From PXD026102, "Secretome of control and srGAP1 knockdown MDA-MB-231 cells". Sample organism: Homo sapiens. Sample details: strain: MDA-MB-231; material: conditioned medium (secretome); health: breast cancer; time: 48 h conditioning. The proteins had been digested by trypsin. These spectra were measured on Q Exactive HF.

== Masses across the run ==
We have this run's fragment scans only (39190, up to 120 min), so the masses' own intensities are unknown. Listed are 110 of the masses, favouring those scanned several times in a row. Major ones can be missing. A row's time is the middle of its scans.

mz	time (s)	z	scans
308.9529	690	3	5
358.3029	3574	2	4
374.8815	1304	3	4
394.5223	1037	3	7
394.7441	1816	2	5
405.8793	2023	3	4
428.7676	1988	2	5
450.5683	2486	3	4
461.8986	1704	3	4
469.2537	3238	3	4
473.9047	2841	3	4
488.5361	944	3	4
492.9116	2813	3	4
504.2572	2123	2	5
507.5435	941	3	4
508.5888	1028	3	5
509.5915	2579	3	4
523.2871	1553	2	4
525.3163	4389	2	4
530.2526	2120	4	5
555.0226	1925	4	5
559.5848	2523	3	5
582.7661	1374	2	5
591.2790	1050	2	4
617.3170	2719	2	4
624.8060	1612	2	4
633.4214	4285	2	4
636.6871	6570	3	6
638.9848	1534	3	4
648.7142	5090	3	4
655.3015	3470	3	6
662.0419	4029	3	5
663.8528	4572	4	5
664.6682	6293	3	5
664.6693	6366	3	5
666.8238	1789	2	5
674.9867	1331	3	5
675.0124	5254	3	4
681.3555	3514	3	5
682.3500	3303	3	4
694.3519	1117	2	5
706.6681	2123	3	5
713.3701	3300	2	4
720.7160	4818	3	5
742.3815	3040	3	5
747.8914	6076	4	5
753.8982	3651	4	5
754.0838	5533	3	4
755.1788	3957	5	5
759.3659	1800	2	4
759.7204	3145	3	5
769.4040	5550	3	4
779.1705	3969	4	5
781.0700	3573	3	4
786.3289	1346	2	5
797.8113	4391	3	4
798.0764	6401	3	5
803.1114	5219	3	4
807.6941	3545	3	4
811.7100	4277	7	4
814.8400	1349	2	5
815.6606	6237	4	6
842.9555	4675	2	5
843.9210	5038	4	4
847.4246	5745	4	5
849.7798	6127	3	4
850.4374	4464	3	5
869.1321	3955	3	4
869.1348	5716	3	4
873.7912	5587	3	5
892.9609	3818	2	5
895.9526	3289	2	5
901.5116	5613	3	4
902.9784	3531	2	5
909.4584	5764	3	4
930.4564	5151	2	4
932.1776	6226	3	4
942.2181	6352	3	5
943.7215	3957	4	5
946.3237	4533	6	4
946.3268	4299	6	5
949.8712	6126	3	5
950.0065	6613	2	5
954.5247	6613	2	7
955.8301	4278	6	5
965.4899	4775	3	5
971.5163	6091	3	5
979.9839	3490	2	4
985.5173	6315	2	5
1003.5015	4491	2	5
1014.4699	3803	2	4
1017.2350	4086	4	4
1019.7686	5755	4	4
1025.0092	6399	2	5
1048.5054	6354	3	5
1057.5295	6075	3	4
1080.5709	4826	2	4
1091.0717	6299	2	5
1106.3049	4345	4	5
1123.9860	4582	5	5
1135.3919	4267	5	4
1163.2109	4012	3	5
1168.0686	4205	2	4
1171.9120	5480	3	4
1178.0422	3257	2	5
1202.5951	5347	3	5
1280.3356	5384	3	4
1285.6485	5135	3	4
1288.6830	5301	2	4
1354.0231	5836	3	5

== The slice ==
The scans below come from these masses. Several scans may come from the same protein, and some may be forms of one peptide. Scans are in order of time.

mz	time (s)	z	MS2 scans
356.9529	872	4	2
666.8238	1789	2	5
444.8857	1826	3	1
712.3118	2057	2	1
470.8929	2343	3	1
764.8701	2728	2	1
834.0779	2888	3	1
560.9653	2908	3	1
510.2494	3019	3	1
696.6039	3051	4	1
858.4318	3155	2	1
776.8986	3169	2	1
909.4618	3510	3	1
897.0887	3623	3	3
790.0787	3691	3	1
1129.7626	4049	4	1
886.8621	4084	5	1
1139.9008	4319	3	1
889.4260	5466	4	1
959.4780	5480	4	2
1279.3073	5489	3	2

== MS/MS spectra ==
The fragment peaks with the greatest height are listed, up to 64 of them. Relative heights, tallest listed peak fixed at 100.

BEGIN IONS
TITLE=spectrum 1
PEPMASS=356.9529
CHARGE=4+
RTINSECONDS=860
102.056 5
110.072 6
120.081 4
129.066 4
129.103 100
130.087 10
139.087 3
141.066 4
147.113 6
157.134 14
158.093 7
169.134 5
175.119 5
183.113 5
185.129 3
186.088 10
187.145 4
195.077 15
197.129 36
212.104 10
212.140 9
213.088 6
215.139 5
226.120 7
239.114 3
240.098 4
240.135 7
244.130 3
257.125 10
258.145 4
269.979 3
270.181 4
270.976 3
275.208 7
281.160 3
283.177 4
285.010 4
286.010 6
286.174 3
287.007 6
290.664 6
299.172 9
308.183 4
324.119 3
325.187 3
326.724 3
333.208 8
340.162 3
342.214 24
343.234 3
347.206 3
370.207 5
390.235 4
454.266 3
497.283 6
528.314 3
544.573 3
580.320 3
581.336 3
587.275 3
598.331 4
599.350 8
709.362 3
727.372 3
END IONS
Best candidate: not identified

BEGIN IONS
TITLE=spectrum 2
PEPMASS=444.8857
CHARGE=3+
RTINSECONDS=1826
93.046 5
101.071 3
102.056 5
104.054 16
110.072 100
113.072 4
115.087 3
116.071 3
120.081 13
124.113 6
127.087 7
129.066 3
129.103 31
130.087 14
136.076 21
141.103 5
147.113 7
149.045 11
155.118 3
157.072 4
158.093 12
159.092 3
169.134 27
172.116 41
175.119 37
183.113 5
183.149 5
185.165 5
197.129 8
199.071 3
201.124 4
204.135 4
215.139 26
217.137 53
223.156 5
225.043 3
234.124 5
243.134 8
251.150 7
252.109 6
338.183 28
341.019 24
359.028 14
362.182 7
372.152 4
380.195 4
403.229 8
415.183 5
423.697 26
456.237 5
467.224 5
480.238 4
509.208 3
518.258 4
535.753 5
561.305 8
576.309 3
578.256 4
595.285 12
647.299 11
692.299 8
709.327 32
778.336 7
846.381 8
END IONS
Best candidate: MIELHNQEYR 0.99
Annotation: immonium H = 110.072; a2 = 217.137; y1 = 175.119; y5 = 709.327; y2 = 338.183; int(IE-CO) = 215.139; y6++ = 423.697; immonium Y = 136.076; immonium M = 104.054; y4 = 595.285; y1-NH3 = 158.093; int(IE) = 243.134; y6 = 846.381; y5-NH3 = 692.299; int(ELH-H2O) = 362.182; int(LH) = 251.150; int(HN) = 252.109; int(LH-CO) = 223.156; y6-NH3++ = 415.183; y3 = 467.224; y8-H2O++ = 535.753; immonium E = 102.056; y7++ = 480.238; int(ELH) = 380.195; y4-NH3 = 578.256; int(NQE) = 372.152; immonium Q = 101.071; int(HNQE) = 509.208

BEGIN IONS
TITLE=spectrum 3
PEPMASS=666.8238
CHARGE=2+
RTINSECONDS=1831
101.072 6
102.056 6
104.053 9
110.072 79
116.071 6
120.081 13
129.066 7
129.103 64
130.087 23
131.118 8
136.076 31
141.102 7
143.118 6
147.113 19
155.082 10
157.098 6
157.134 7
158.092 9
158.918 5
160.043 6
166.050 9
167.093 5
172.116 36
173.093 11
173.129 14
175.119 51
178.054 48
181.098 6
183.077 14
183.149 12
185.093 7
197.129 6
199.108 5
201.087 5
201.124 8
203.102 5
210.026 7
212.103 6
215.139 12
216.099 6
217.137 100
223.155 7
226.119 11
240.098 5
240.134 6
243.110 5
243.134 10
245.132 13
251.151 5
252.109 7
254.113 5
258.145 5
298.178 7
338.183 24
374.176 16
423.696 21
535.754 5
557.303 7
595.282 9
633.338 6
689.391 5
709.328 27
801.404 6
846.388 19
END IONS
The same neutral mass as scan 2, at another charge and at about the same time. The peaks in common include scan 2's y1, y2, y4, y5, y6 and y6++.
Best candidate: MIELHNQEYR 0.99
Annotation: a2 = 217.137; immonium H = 110.072; y1 = 175.119; immonium Y = 136.076; y5 = 709.328; y2 = 338.183; y6++ = 423.696; y6 = 846.388; b3 = 374.176; b2 = 245.132; int(IE-CO) = 215.139; int(IE) = 243.134; y4 = 595.282; y1-NH3 = 158.092; immonium M = 104.053; int(LH-CO) = 223.155; int(HN) = 252.109; immonium E = 102.056; immonium Q = 101.072; int(LH) = 251.151; int(NQ) = 243.110; y8-H2O++ = 535.754

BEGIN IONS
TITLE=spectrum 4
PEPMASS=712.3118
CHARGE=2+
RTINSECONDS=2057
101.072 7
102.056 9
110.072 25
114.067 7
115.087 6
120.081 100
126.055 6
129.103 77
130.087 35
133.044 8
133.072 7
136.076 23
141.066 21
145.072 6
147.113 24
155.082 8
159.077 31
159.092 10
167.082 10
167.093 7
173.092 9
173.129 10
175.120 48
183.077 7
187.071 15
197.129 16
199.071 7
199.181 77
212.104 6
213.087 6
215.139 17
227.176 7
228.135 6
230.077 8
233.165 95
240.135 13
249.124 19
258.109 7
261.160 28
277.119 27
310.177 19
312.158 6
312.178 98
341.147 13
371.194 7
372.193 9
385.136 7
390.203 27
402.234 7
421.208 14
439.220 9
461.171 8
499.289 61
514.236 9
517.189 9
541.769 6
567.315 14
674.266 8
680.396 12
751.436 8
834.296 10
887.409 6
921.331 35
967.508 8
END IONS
Best candidate: IFEISC[+57.0215]C[+57.0215]SDHR 0.99
Annotation: immonium F = 120.081; y2 = 312.178; a2 = 233.165; y1 = 175.120; y7 = 921.331; b2 = 261.160; b3 = 390.203; immonium H = 110.072; y6 = 834.296; b3-H2O = 372.193; immonium E = 102.056; y4 = 514.236; immonium C(cam) = 133.044; y5 = 674.266; y7++ = 461.171

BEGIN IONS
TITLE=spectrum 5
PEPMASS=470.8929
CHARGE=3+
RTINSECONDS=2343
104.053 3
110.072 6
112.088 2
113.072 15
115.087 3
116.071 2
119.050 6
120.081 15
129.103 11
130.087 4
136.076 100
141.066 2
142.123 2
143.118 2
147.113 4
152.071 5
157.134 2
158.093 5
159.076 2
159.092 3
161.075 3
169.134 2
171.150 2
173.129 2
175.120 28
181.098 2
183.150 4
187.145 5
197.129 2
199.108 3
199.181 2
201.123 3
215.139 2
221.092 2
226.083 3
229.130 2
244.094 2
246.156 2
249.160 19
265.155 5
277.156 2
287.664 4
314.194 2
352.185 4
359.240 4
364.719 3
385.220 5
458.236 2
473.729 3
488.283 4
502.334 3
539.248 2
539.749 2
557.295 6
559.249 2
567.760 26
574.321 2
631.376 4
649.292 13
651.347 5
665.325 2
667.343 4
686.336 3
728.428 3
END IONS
Best candidate: LYGMNEEGWRR 0.99
Annotation: immonium Y = 136.076; y1 = 175.120; y9++ = 567.760; a2 = 249.160; y10++ = 649.292; y4-NH3 = 557.295; y1-NH3 = 158.093; y5++ = 352.185; y4++ = 287.664; immonium W = 159.092; y5-NH3 = 686.336; y7++ = 473.729; immonium M = 104.053; int(NE-H2O) = 226.083; y4 = 574.321; y2-NH3 = 314.194; y8++ iso1 = 539.749; immonium R-NH3 = 112.088; y9-NH3++ = 559.249; y8++ = 539.248; int(YG) = 221.092; b2 = 277.156; int(NE) = 244.094

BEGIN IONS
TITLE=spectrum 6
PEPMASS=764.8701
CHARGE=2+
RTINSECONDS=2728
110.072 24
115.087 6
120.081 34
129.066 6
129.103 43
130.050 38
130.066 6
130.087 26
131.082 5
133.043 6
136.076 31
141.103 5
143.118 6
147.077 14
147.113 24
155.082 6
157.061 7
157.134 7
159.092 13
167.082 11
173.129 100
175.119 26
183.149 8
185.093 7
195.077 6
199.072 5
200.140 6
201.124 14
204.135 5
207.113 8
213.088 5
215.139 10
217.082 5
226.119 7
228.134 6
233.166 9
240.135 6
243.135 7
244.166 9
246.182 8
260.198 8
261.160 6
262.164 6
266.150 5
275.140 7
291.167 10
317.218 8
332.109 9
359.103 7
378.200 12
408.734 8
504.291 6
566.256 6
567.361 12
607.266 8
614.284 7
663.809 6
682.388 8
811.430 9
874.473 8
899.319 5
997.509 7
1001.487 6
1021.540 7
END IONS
Best candidate: EGLDYRDFESLGK 0.90
Annotation: y1-H2O = 129.103; immonium F = 120.081; immonium Y = 136.076; y1-NH3 = 130.087; y1 = 147.113; y3 = 317.218; y2 = 204.135

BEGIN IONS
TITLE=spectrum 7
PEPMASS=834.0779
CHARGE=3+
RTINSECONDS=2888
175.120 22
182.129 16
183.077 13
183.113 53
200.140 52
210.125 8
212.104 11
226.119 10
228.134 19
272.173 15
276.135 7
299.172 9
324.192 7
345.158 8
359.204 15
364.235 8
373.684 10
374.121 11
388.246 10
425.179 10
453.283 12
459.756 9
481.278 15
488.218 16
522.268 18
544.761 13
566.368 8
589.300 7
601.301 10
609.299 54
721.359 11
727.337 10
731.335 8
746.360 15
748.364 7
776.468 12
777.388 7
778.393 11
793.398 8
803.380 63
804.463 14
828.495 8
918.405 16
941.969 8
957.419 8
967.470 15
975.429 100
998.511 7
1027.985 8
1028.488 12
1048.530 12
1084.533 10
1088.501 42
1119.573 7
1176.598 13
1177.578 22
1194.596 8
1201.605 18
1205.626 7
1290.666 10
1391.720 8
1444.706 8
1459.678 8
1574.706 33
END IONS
Best candidate: QVLGQM[+57.0215]VIDEELLGDGHSYSPR 0.55
Annotation: y9 = 975.429; y7 = 803.380; y5 = 609.299; a2 = 200.140; y10 = 1088.501; y14 = 1574.706; y1 = 175.120; y21-H2O++ = 1177.578; b2 = 228.134; y11 = 1201.605; y4 = 522.268; y8 = 918.405; y9++ = 488.218; y2 = 272.173; y6 = 746.360; y3 = 359.204; y10++ = 544.761; int(DEE) = 374.121; y6++ = 373.684; y11++ = 601.301; int(LGQ) = 299.172; y13 = 1459.678; y9-H2O = 957.419; b2-H2O = 210.125; b3-NH3 = 324.192

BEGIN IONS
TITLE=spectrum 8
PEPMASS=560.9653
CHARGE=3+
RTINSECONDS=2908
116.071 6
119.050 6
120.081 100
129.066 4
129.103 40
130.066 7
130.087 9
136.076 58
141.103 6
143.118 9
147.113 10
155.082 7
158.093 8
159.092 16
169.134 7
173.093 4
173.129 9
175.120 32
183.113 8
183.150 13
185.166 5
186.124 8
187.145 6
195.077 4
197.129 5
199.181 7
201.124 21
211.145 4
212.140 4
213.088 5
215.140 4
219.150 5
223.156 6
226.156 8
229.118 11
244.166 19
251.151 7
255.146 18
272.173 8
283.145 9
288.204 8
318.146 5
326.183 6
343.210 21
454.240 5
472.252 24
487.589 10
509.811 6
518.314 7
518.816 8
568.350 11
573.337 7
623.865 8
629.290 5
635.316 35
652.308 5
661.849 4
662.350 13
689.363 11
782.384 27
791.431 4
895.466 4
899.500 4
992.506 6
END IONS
Best candidate: GKVFQEPLFYEAPR 0.99
Annotation: immonium F = 120.081; immonium Y = 136.076; y5 = 635.316; y1 = 175.120; y6 = 782.384; y4 = 472.252; y3 = 343.210; y2-NH3 = 255.146; int(PL-CO) = 183.150; b6 = 689.363; b2 = 186.124; y2 = 272.173; y1-NH3 = 158.093; y3-NH3 = 326.183; y4-H2O = 454.240; int(PL) = 211.145; y7 = 895.466; b8 = 899.500

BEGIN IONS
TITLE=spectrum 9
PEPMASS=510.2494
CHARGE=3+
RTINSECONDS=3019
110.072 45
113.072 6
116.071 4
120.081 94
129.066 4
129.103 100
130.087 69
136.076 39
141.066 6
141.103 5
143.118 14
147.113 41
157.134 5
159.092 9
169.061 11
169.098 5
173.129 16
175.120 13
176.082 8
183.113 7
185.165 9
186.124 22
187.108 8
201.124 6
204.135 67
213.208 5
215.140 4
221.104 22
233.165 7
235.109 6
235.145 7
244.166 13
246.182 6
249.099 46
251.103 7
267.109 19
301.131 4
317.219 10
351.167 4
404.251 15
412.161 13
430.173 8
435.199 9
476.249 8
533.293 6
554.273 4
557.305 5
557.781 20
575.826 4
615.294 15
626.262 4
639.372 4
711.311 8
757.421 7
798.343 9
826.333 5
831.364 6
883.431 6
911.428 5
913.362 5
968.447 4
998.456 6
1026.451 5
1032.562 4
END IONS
Same neutral mass as scan 6, in a different charge state, but 5 min later. Shared peaks include that scan's y1, y2 and y3.
Best candidate: EGLDYRDFESLGK 0.99
Annotation: y1-H2O = 129.103; immonium F = 120.081; y1-NH3 = 130.087; y2 = 204.135; y1 = 147.113; immonium Y = 136.076; y2-H2O = 186.124; y9++ = 557.781; int(SL-CO) = 173.129; y4 = 404.251; y10++ = 615.294; b2-H2O = 169.061; y3 = 317.219; int(DYR) = 435.199; y2-NH3 = 187.108; y8++ = 476.249; int(SL-H2O) = 183.113; b7-H2O = 831.364; y5 = 533.293; int(SL) = 201.124

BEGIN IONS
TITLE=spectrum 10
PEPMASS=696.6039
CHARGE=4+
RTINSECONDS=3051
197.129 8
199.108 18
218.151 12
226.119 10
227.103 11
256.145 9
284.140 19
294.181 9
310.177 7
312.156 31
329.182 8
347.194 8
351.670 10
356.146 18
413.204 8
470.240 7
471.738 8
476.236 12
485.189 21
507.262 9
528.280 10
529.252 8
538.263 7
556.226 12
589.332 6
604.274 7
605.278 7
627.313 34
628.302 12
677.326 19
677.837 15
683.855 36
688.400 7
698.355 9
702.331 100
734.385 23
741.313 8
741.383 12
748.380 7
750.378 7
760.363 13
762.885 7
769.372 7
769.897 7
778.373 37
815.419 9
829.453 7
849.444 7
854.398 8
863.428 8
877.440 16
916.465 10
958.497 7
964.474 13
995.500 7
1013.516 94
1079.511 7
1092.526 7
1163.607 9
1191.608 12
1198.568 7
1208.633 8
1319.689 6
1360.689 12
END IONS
Best candidate: [+57.0215]-VATPVDWKDGDSVMVLPTIPEEEAK 0.35
Annotation: y6 = 702.331; y9 = 1013.516; int(PVD) = 312.156; int(PEEE) = 485.189; int(PEE) = 356.146; y2 = 218.151; y4 = 476.236; int(PEEEA) = 556.226; y6++ = 351.670; y8 = 916.465; y7 = 815.419; y9++ = 507.262; y11-NH3 = 1208.633; b3 = 329.182; y3 = 347.194; int(TPVD) = 413.204; y5 = 605.278; y9-H2O = 995.500

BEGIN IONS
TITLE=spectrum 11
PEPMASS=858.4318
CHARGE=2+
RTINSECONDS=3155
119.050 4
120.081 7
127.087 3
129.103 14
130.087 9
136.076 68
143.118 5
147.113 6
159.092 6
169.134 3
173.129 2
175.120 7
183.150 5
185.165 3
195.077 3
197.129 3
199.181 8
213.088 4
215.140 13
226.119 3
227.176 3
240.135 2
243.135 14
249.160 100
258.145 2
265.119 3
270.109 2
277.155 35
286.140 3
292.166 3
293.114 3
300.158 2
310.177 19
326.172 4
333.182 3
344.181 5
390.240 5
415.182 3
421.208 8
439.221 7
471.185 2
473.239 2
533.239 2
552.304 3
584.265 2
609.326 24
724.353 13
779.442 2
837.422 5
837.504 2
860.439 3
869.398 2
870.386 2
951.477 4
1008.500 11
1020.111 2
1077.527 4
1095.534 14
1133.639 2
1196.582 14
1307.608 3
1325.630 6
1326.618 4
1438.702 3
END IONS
Best candidate: unassigned

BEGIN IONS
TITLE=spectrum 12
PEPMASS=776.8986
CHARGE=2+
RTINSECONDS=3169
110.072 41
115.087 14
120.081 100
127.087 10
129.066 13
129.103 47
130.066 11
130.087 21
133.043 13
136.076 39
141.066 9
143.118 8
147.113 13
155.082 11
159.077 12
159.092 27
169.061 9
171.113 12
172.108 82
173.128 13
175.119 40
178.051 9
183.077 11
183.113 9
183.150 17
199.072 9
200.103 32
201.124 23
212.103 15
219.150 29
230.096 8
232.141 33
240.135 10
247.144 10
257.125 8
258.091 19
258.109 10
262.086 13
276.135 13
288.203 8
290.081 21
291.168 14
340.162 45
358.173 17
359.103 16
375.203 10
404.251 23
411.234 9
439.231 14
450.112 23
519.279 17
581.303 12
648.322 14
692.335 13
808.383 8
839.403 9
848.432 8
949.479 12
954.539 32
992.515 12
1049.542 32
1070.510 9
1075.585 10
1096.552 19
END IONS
Best candidate: VFQEPLFYE[+57.0215]APR 0.60
Annotation: immonium F = 120.081; y1 = 175.119; immonium Y = 136.076; y8 = 1049.542; a2 = 219.150; b3-NH3 = 358.173; y5 = 692.335; b3 = 375.203; b2 = 247.144; y6 = 839.403

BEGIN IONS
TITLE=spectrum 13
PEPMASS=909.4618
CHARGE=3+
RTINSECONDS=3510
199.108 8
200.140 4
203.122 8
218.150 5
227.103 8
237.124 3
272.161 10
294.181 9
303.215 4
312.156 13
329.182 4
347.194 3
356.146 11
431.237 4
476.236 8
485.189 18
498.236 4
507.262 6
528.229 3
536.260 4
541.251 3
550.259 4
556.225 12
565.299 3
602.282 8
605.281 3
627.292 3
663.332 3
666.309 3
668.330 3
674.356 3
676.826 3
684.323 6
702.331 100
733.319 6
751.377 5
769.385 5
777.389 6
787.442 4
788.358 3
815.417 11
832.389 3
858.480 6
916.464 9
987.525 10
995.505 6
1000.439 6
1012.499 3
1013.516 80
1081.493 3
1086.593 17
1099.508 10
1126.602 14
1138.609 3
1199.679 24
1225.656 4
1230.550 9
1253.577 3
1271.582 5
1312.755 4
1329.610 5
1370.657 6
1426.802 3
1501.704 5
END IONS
Best candidate: VATPVDWKDGDSVMVLPTIPEEEAK 0.99
Annotation: y6 = 702.331; y9 = 1013.516; int(PEEE) = 485.189; y10 = 1126.602; int(PVD) = 312.156; int(PEEEA) = 556.225; int(PEE) = 356.146; y7 = 815.417; b3 = 272.161; y8 = 916.464; int(TP) = 199.108; y4 = 476.236; int(PE) = 227.103; y6-H2O = 684.323; b13 = 1370.657; y9-H2O = 995.505; y9++ = 507.262; y2 = 218.150; b12 = 1271.582; b7 = 769.385; b14 = 1501.704; b7-H2O = 751.377; y3-H2O = 329.182; int(PVDW) = 498.236; y2-H2O = 200.140; b13-H2O++ = 676.826; b12-H2O = 1253.577; y3 = 347.194; y5 = 605.281; b6-H2O = 565.299; b12-H2O++ = 627.292

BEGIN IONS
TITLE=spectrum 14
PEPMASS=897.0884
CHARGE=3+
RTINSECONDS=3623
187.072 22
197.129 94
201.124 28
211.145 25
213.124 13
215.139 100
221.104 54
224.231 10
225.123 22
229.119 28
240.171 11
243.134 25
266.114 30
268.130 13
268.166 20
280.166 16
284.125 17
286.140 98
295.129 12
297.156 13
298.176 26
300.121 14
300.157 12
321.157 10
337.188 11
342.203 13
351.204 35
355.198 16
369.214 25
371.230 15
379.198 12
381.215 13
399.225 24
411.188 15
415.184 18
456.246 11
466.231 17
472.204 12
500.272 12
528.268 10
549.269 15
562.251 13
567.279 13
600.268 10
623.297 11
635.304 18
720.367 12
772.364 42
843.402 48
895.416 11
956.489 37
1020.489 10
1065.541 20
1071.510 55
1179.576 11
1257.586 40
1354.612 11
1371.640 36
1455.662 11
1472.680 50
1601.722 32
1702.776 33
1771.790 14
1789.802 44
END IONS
Best candidate: unassigned

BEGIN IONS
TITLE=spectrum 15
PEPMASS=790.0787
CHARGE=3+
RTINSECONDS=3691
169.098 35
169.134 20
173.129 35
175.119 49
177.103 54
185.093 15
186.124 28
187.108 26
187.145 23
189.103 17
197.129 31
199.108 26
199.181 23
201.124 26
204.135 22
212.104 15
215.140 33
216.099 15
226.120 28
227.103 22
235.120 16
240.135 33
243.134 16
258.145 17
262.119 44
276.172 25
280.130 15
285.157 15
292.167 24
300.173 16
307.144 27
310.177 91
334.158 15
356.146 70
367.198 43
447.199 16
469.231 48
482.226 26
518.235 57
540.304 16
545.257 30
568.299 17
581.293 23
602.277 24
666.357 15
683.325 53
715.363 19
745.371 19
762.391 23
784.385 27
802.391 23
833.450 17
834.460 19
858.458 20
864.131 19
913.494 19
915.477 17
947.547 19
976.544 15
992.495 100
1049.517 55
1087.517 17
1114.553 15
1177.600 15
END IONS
Best candidate: SAEKEISLWFKPEELVDYK[+57.0215] 0.35
Annotation: int(PEE) = 356.146; y8 = 1049.517; int(PEELVD) = 683.325; int(PEEL) = 469.231; y2 = 367.198; b5 = 545.257; y1-H2O = 186.124; y1-NH3 = 187.108; y3 = 482.226; y4 = 581.293; y1 = 204.135; b8 = 858.458; b7 = 745.371; int(PEELV) = 568.299

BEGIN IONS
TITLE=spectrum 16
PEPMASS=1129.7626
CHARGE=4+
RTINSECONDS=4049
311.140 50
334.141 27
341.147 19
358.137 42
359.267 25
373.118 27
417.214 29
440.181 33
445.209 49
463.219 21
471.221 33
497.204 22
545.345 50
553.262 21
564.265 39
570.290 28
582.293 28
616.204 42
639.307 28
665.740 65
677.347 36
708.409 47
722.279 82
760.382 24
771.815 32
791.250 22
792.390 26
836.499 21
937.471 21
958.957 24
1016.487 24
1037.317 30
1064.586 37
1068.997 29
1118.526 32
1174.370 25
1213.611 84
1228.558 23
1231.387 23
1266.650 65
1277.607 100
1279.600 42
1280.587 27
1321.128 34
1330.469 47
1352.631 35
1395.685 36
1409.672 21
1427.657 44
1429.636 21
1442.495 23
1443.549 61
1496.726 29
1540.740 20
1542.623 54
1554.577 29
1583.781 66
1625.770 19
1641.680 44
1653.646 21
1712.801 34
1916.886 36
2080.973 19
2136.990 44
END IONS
Best candidate: EGIYFEPDC[+57.0215]SSEDMDHGVLVVGYGFESTESDNNKYWLVK 0.90
Annotation: y13 = 1583.781; y10 = 1266.650; y4 = 545.345; b4-H2O = 445.209; y5 = 708.409; y18 = 2136.990; y8 = 1064.586; y11 = 1395.685; y16 = 1916.886; y14 = 1712.801; int(YFE) = 440.181; y19++ = 1118.526; y12 = 1496.726; y18++ = 1068.997; int(GFE) = 334.141; int(PDC[+57.0215]) = 373.118; y13++ = 792.390; y3 = 359.267; y16++ = 958.957; int(YGFE) = 497.204; int(IYFE) = 553.262; b4 = 463.219; y6 = 836.499

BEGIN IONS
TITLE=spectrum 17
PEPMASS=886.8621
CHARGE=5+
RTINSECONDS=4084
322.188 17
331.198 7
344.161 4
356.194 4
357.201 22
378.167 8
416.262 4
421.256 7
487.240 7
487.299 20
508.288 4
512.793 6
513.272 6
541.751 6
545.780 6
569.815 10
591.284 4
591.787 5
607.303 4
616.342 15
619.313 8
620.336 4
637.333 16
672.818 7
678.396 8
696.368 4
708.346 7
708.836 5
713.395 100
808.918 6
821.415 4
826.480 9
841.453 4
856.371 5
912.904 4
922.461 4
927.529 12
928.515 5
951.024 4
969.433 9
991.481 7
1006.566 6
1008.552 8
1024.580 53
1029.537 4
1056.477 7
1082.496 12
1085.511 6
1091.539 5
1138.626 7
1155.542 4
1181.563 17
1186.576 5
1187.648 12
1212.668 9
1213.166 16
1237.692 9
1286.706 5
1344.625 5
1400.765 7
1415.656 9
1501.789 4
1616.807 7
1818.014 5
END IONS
Best candidate: LAHVSEPSTC[+57.0215]VYALTFETPLVC[+57.0215]HPHALLVYPTLPEALQR 0.99
Annotation: y6 = 713.395; y9 = 1024.580; y6++ = 357.201; y4 = 487.299; b11 = 1181.563; b3 = 322.188; b6 = 637.333; y21++ iso1 = 1213.166; y5 = 616.342; y8 = 927.529; y10 = 1187.648; b10 = 1082.496; y7 = 826.480; b13 = 1415.656; y21++ = 1212.668; int(TFE) = 378.167; b4 = 421.256; b12++ = 672.818; y9++ = 512.793; b10++ = 541.751; y9-H2O = 1006.566; y16 = 1818.014; y11 = 1286.706; b12 = 1344.625; b11++ iso1 = 591.787; b11++ = 591.284; y3 = 416.262; y6-NH3 = 696.368; b8 = 821.415; b9 = 922.461; b5 = 508.288; int(PLVC[+57.0215]H) = 607.303

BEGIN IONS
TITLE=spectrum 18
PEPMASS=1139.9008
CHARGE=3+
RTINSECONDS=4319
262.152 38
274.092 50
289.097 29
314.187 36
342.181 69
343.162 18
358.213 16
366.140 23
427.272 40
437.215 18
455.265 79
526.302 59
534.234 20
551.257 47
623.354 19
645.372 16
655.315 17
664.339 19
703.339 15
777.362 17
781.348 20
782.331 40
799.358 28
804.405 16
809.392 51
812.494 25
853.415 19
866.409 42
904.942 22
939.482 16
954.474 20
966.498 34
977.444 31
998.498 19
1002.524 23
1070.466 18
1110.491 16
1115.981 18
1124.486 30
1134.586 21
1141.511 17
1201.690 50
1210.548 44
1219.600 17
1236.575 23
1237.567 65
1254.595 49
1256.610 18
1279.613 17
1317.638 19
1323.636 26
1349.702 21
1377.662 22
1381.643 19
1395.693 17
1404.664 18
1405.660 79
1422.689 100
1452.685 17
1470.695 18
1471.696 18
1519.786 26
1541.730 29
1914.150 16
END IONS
Best candidate: QC[+57.0215]PLYHPSSALPAPPFIAFITDQGPGHQSNVA 0.90
Annotation: b13 = 1422.689; int(PPFI) = 455.265; b13-NH3 = 1405.660; int(PPF) = 342.181; b11-NH3 = 1237.567; int(PPFIA) = 526.302; y8 = 809.392; b11 = 1254.595; y12 = 1210.548; y9 = 866.409; b6-NH3 = 782.331; y10-NH3 = 977.444; b10-NH3 = 1124.486; y15 = 1541.730; b2 = 289.097; b6 = 799.358; y13 = 1323.636; b11-H2O = 1236.575; b6-H2O = 781.348; y19++ = 998.498; int(PAPPFI) = 623.354; b13-H2O = 1404.664; y14 iso1 = 1471.696; y14 = 1470.695; int(PSSA) = 343.162; b9 = 1070.466; y6 = 655.315; b10 = 1141.511; y14-H2O = 1452.685; int(PFI) = 358.213; b13-NH3++ = 703.339

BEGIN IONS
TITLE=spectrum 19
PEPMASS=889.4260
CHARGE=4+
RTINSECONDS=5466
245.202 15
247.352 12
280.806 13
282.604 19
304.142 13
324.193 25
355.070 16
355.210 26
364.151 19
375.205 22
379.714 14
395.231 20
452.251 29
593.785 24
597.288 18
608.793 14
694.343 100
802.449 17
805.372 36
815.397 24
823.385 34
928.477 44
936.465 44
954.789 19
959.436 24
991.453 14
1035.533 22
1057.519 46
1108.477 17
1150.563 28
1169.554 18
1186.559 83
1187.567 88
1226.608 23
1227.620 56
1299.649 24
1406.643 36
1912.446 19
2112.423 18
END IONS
Best candidate: not identified

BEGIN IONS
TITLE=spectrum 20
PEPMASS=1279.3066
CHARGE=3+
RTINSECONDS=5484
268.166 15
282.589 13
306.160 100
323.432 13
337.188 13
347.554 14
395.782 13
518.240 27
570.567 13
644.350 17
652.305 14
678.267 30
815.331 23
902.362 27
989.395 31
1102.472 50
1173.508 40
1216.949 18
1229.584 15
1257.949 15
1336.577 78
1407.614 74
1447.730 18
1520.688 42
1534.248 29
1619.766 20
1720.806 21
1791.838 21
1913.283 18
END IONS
Best candidate: WEGPLSVSVFAATKEEAQLATVLAYALSSHC[+57.0215]PDMR at M+1 0.80 / WEGPLSVSVFAATKEEAQ[+0.9840]LATVLAYALSSHC[+57.0215]PDMR 0.10
Either deamidation, or the instrument picked a heavier isotope.
Annotation for the first candidate: y2 = 306.160; y11 = 1336.577; y12 = 1407.614; y9 = 1102.472; y13 = 1520.688; y10 = 1173.508; y8 = 989.395; y5 = 678.267; y4 = 518.240; y7 = 902.362; y6 = 815.331; y15 = 1720.806; y16 = 1791.838; y14 = 1619.766; int(GPL) = 268.166; b6-H2O = 652.305

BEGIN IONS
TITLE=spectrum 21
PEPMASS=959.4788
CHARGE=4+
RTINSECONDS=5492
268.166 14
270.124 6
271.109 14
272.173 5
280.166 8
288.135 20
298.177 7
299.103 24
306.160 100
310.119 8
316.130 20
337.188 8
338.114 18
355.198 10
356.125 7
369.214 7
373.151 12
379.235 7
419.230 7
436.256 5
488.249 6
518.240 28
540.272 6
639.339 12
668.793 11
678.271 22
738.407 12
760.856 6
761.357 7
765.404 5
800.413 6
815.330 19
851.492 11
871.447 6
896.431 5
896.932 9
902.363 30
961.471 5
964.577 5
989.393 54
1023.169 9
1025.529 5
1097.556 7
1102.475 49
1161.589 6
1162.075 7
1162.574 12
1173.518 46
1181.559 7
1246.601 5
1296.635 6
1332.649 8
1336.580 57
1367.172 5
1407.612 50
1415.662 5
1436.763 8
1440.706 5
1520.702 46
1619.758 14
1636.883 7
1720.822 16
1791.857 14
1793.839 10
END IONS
Best candidate: WEGPLSVSVFAATKEEAQLATVLAYALSSHC[+57.0215]PDMR 0.99
Annotation: y2 = 306.160; y11 = 1336.580; y8 = 989.393; y12 = 1407.612; y9 = 1102.475; y10 = 1173.518; y13 = 1520.702; y7 = 902.363; y4 = 518.240; y5 = 678.271; a2 = 288.135; b2 = 316.130; y6 = 815.330; y15 = 1720.822; y16 = 1791.857; int(GPL) = 268.166; y14 = 1619.758; b3 = 373.151; y11++ = 668.793; int(GPLS) = 355.198; y16++ iso1 = 896.932; int(PLS-H2O) = 280.166; y13++ iso1 = 761.357; int(PLS) = 298.177; y21++ = 1181.559; int(LAYA) = 419.230; y13++ = 760.856; y16++ = 896.431; y25++ = 1367.172; y26++ = 1440.706

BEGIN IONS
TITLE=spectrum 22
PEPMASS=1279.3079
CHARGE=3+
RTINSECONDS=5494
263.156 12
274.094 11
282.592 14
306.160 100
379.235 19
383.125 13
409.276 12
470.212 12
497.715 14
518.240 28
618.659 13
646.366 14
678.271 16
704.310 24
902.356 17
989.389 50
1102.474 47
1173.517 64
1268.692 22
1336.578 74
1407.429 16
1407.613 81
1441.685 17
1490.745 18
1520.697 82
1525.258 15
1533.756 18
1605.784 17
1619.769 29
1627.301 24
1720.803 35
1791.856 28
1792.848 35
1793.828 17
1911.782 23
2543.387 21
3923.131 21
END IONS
Best candidate: WEGPLSVSVFAATKEEAQLATVLAYALSSHC[+57.0215]PDMR at M+1 0.90
Annotation: y2 = 306.160; y13 = 1520.697; y12 = 1407.613; y11 = 1336.578; y10 = 1173.517; y8 = 989.389; y9 = 1102.474; y15 = 1720.803; y16 iso1 = 1792.848; y14 = 1619.769; y16 = 1791.856; y4 = 518.240; y12++ = 704.310; y28++ = 1533.756; y7 = 902.356; y5 = 678.271; y28-NH3++ = 1525.258

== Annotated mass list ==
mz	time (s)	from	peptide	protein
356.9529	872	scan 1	not assigned	-
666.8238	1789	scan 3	MIELHNQEYR	CTSL
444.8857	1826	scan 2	MIELHNQEYR	CTSL
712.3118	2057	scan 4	IFEISC[+57.0215]C[+57.0215]SDHR	SIAE
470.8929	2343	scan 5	LYGMNEEGWRR	CTSL
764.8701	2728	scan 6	EGLDYRDFESLGK	CLSTN3
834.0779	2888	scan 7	QVLGQM[+57.0215]VIDEELLGDGHSYSPR (uncertain)	PSMB4, if the peptide is right
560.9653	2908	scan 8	GKVFQEPLFYEAPR	CTSL
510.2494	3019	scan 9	EGLDYRDFESLGK	CLSTN3
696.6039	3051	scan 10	[+57.0215]-VATPVDWKDGDSVMVLPTIPEEEAK (only a guess)	PRDX6, if the peptide is right
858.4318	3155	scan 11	not assigned	-
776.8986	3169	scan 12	VFQEPLFYE[+57.0215]APR (uncertain)	CTSL, if the peptide is right
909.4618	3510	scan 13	VATPVDWKDGDSVMVLPTIPEEEAK	PRDX6
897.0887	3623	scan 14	not assigned	-
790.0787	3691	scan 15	SAEKEISLWFKPEELVDYK[+57.0215] (only a guess)	NME2, if the peptide is right
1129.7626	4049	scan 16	EGIYFEPDC[+57.0215]SSEDMDHGVLVVGYGFESTESDNNKYWLVK	CTSL
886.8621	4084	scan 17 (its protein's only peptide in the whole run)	LAHVSEPSTC[+57.0215]VYALTFETPLVC[+57.0215]HPHALLVYPTLPEALQR	GNPTG (rests on one peptide)
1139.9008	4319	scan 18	QC[+57.0215]PLYHPSSALPAPPFIAFITDQGPGHQSNVA	SIAE
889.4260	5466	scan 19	not assigned	-
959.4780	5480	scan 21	WEGPLSVSVFAATKEEAQLATVLAYALSSHC[+57.0215]PDMR	B4GAT1
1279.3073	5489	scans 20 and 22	WEGPLSVSVFAATKEEAQLATVLAYALSSHC[+57.0215]PDMR at M+1	B4GAT1

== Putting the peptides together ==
- Scans 2, 3, 5, 8 and 16: 4 peptides of Procathepsin L (CTSL, P07711). These scans cover residues 39-49, 58-67, 103-116 and 261-299 of its 333 residues. Scan 12 may belong here too.
- Scans 4 and 18: 2 peptides of Sialate O-acetylesterase (SIAE, Q9HAT2). These scans cover residues 438-448 and 491-522 of its 523 residues.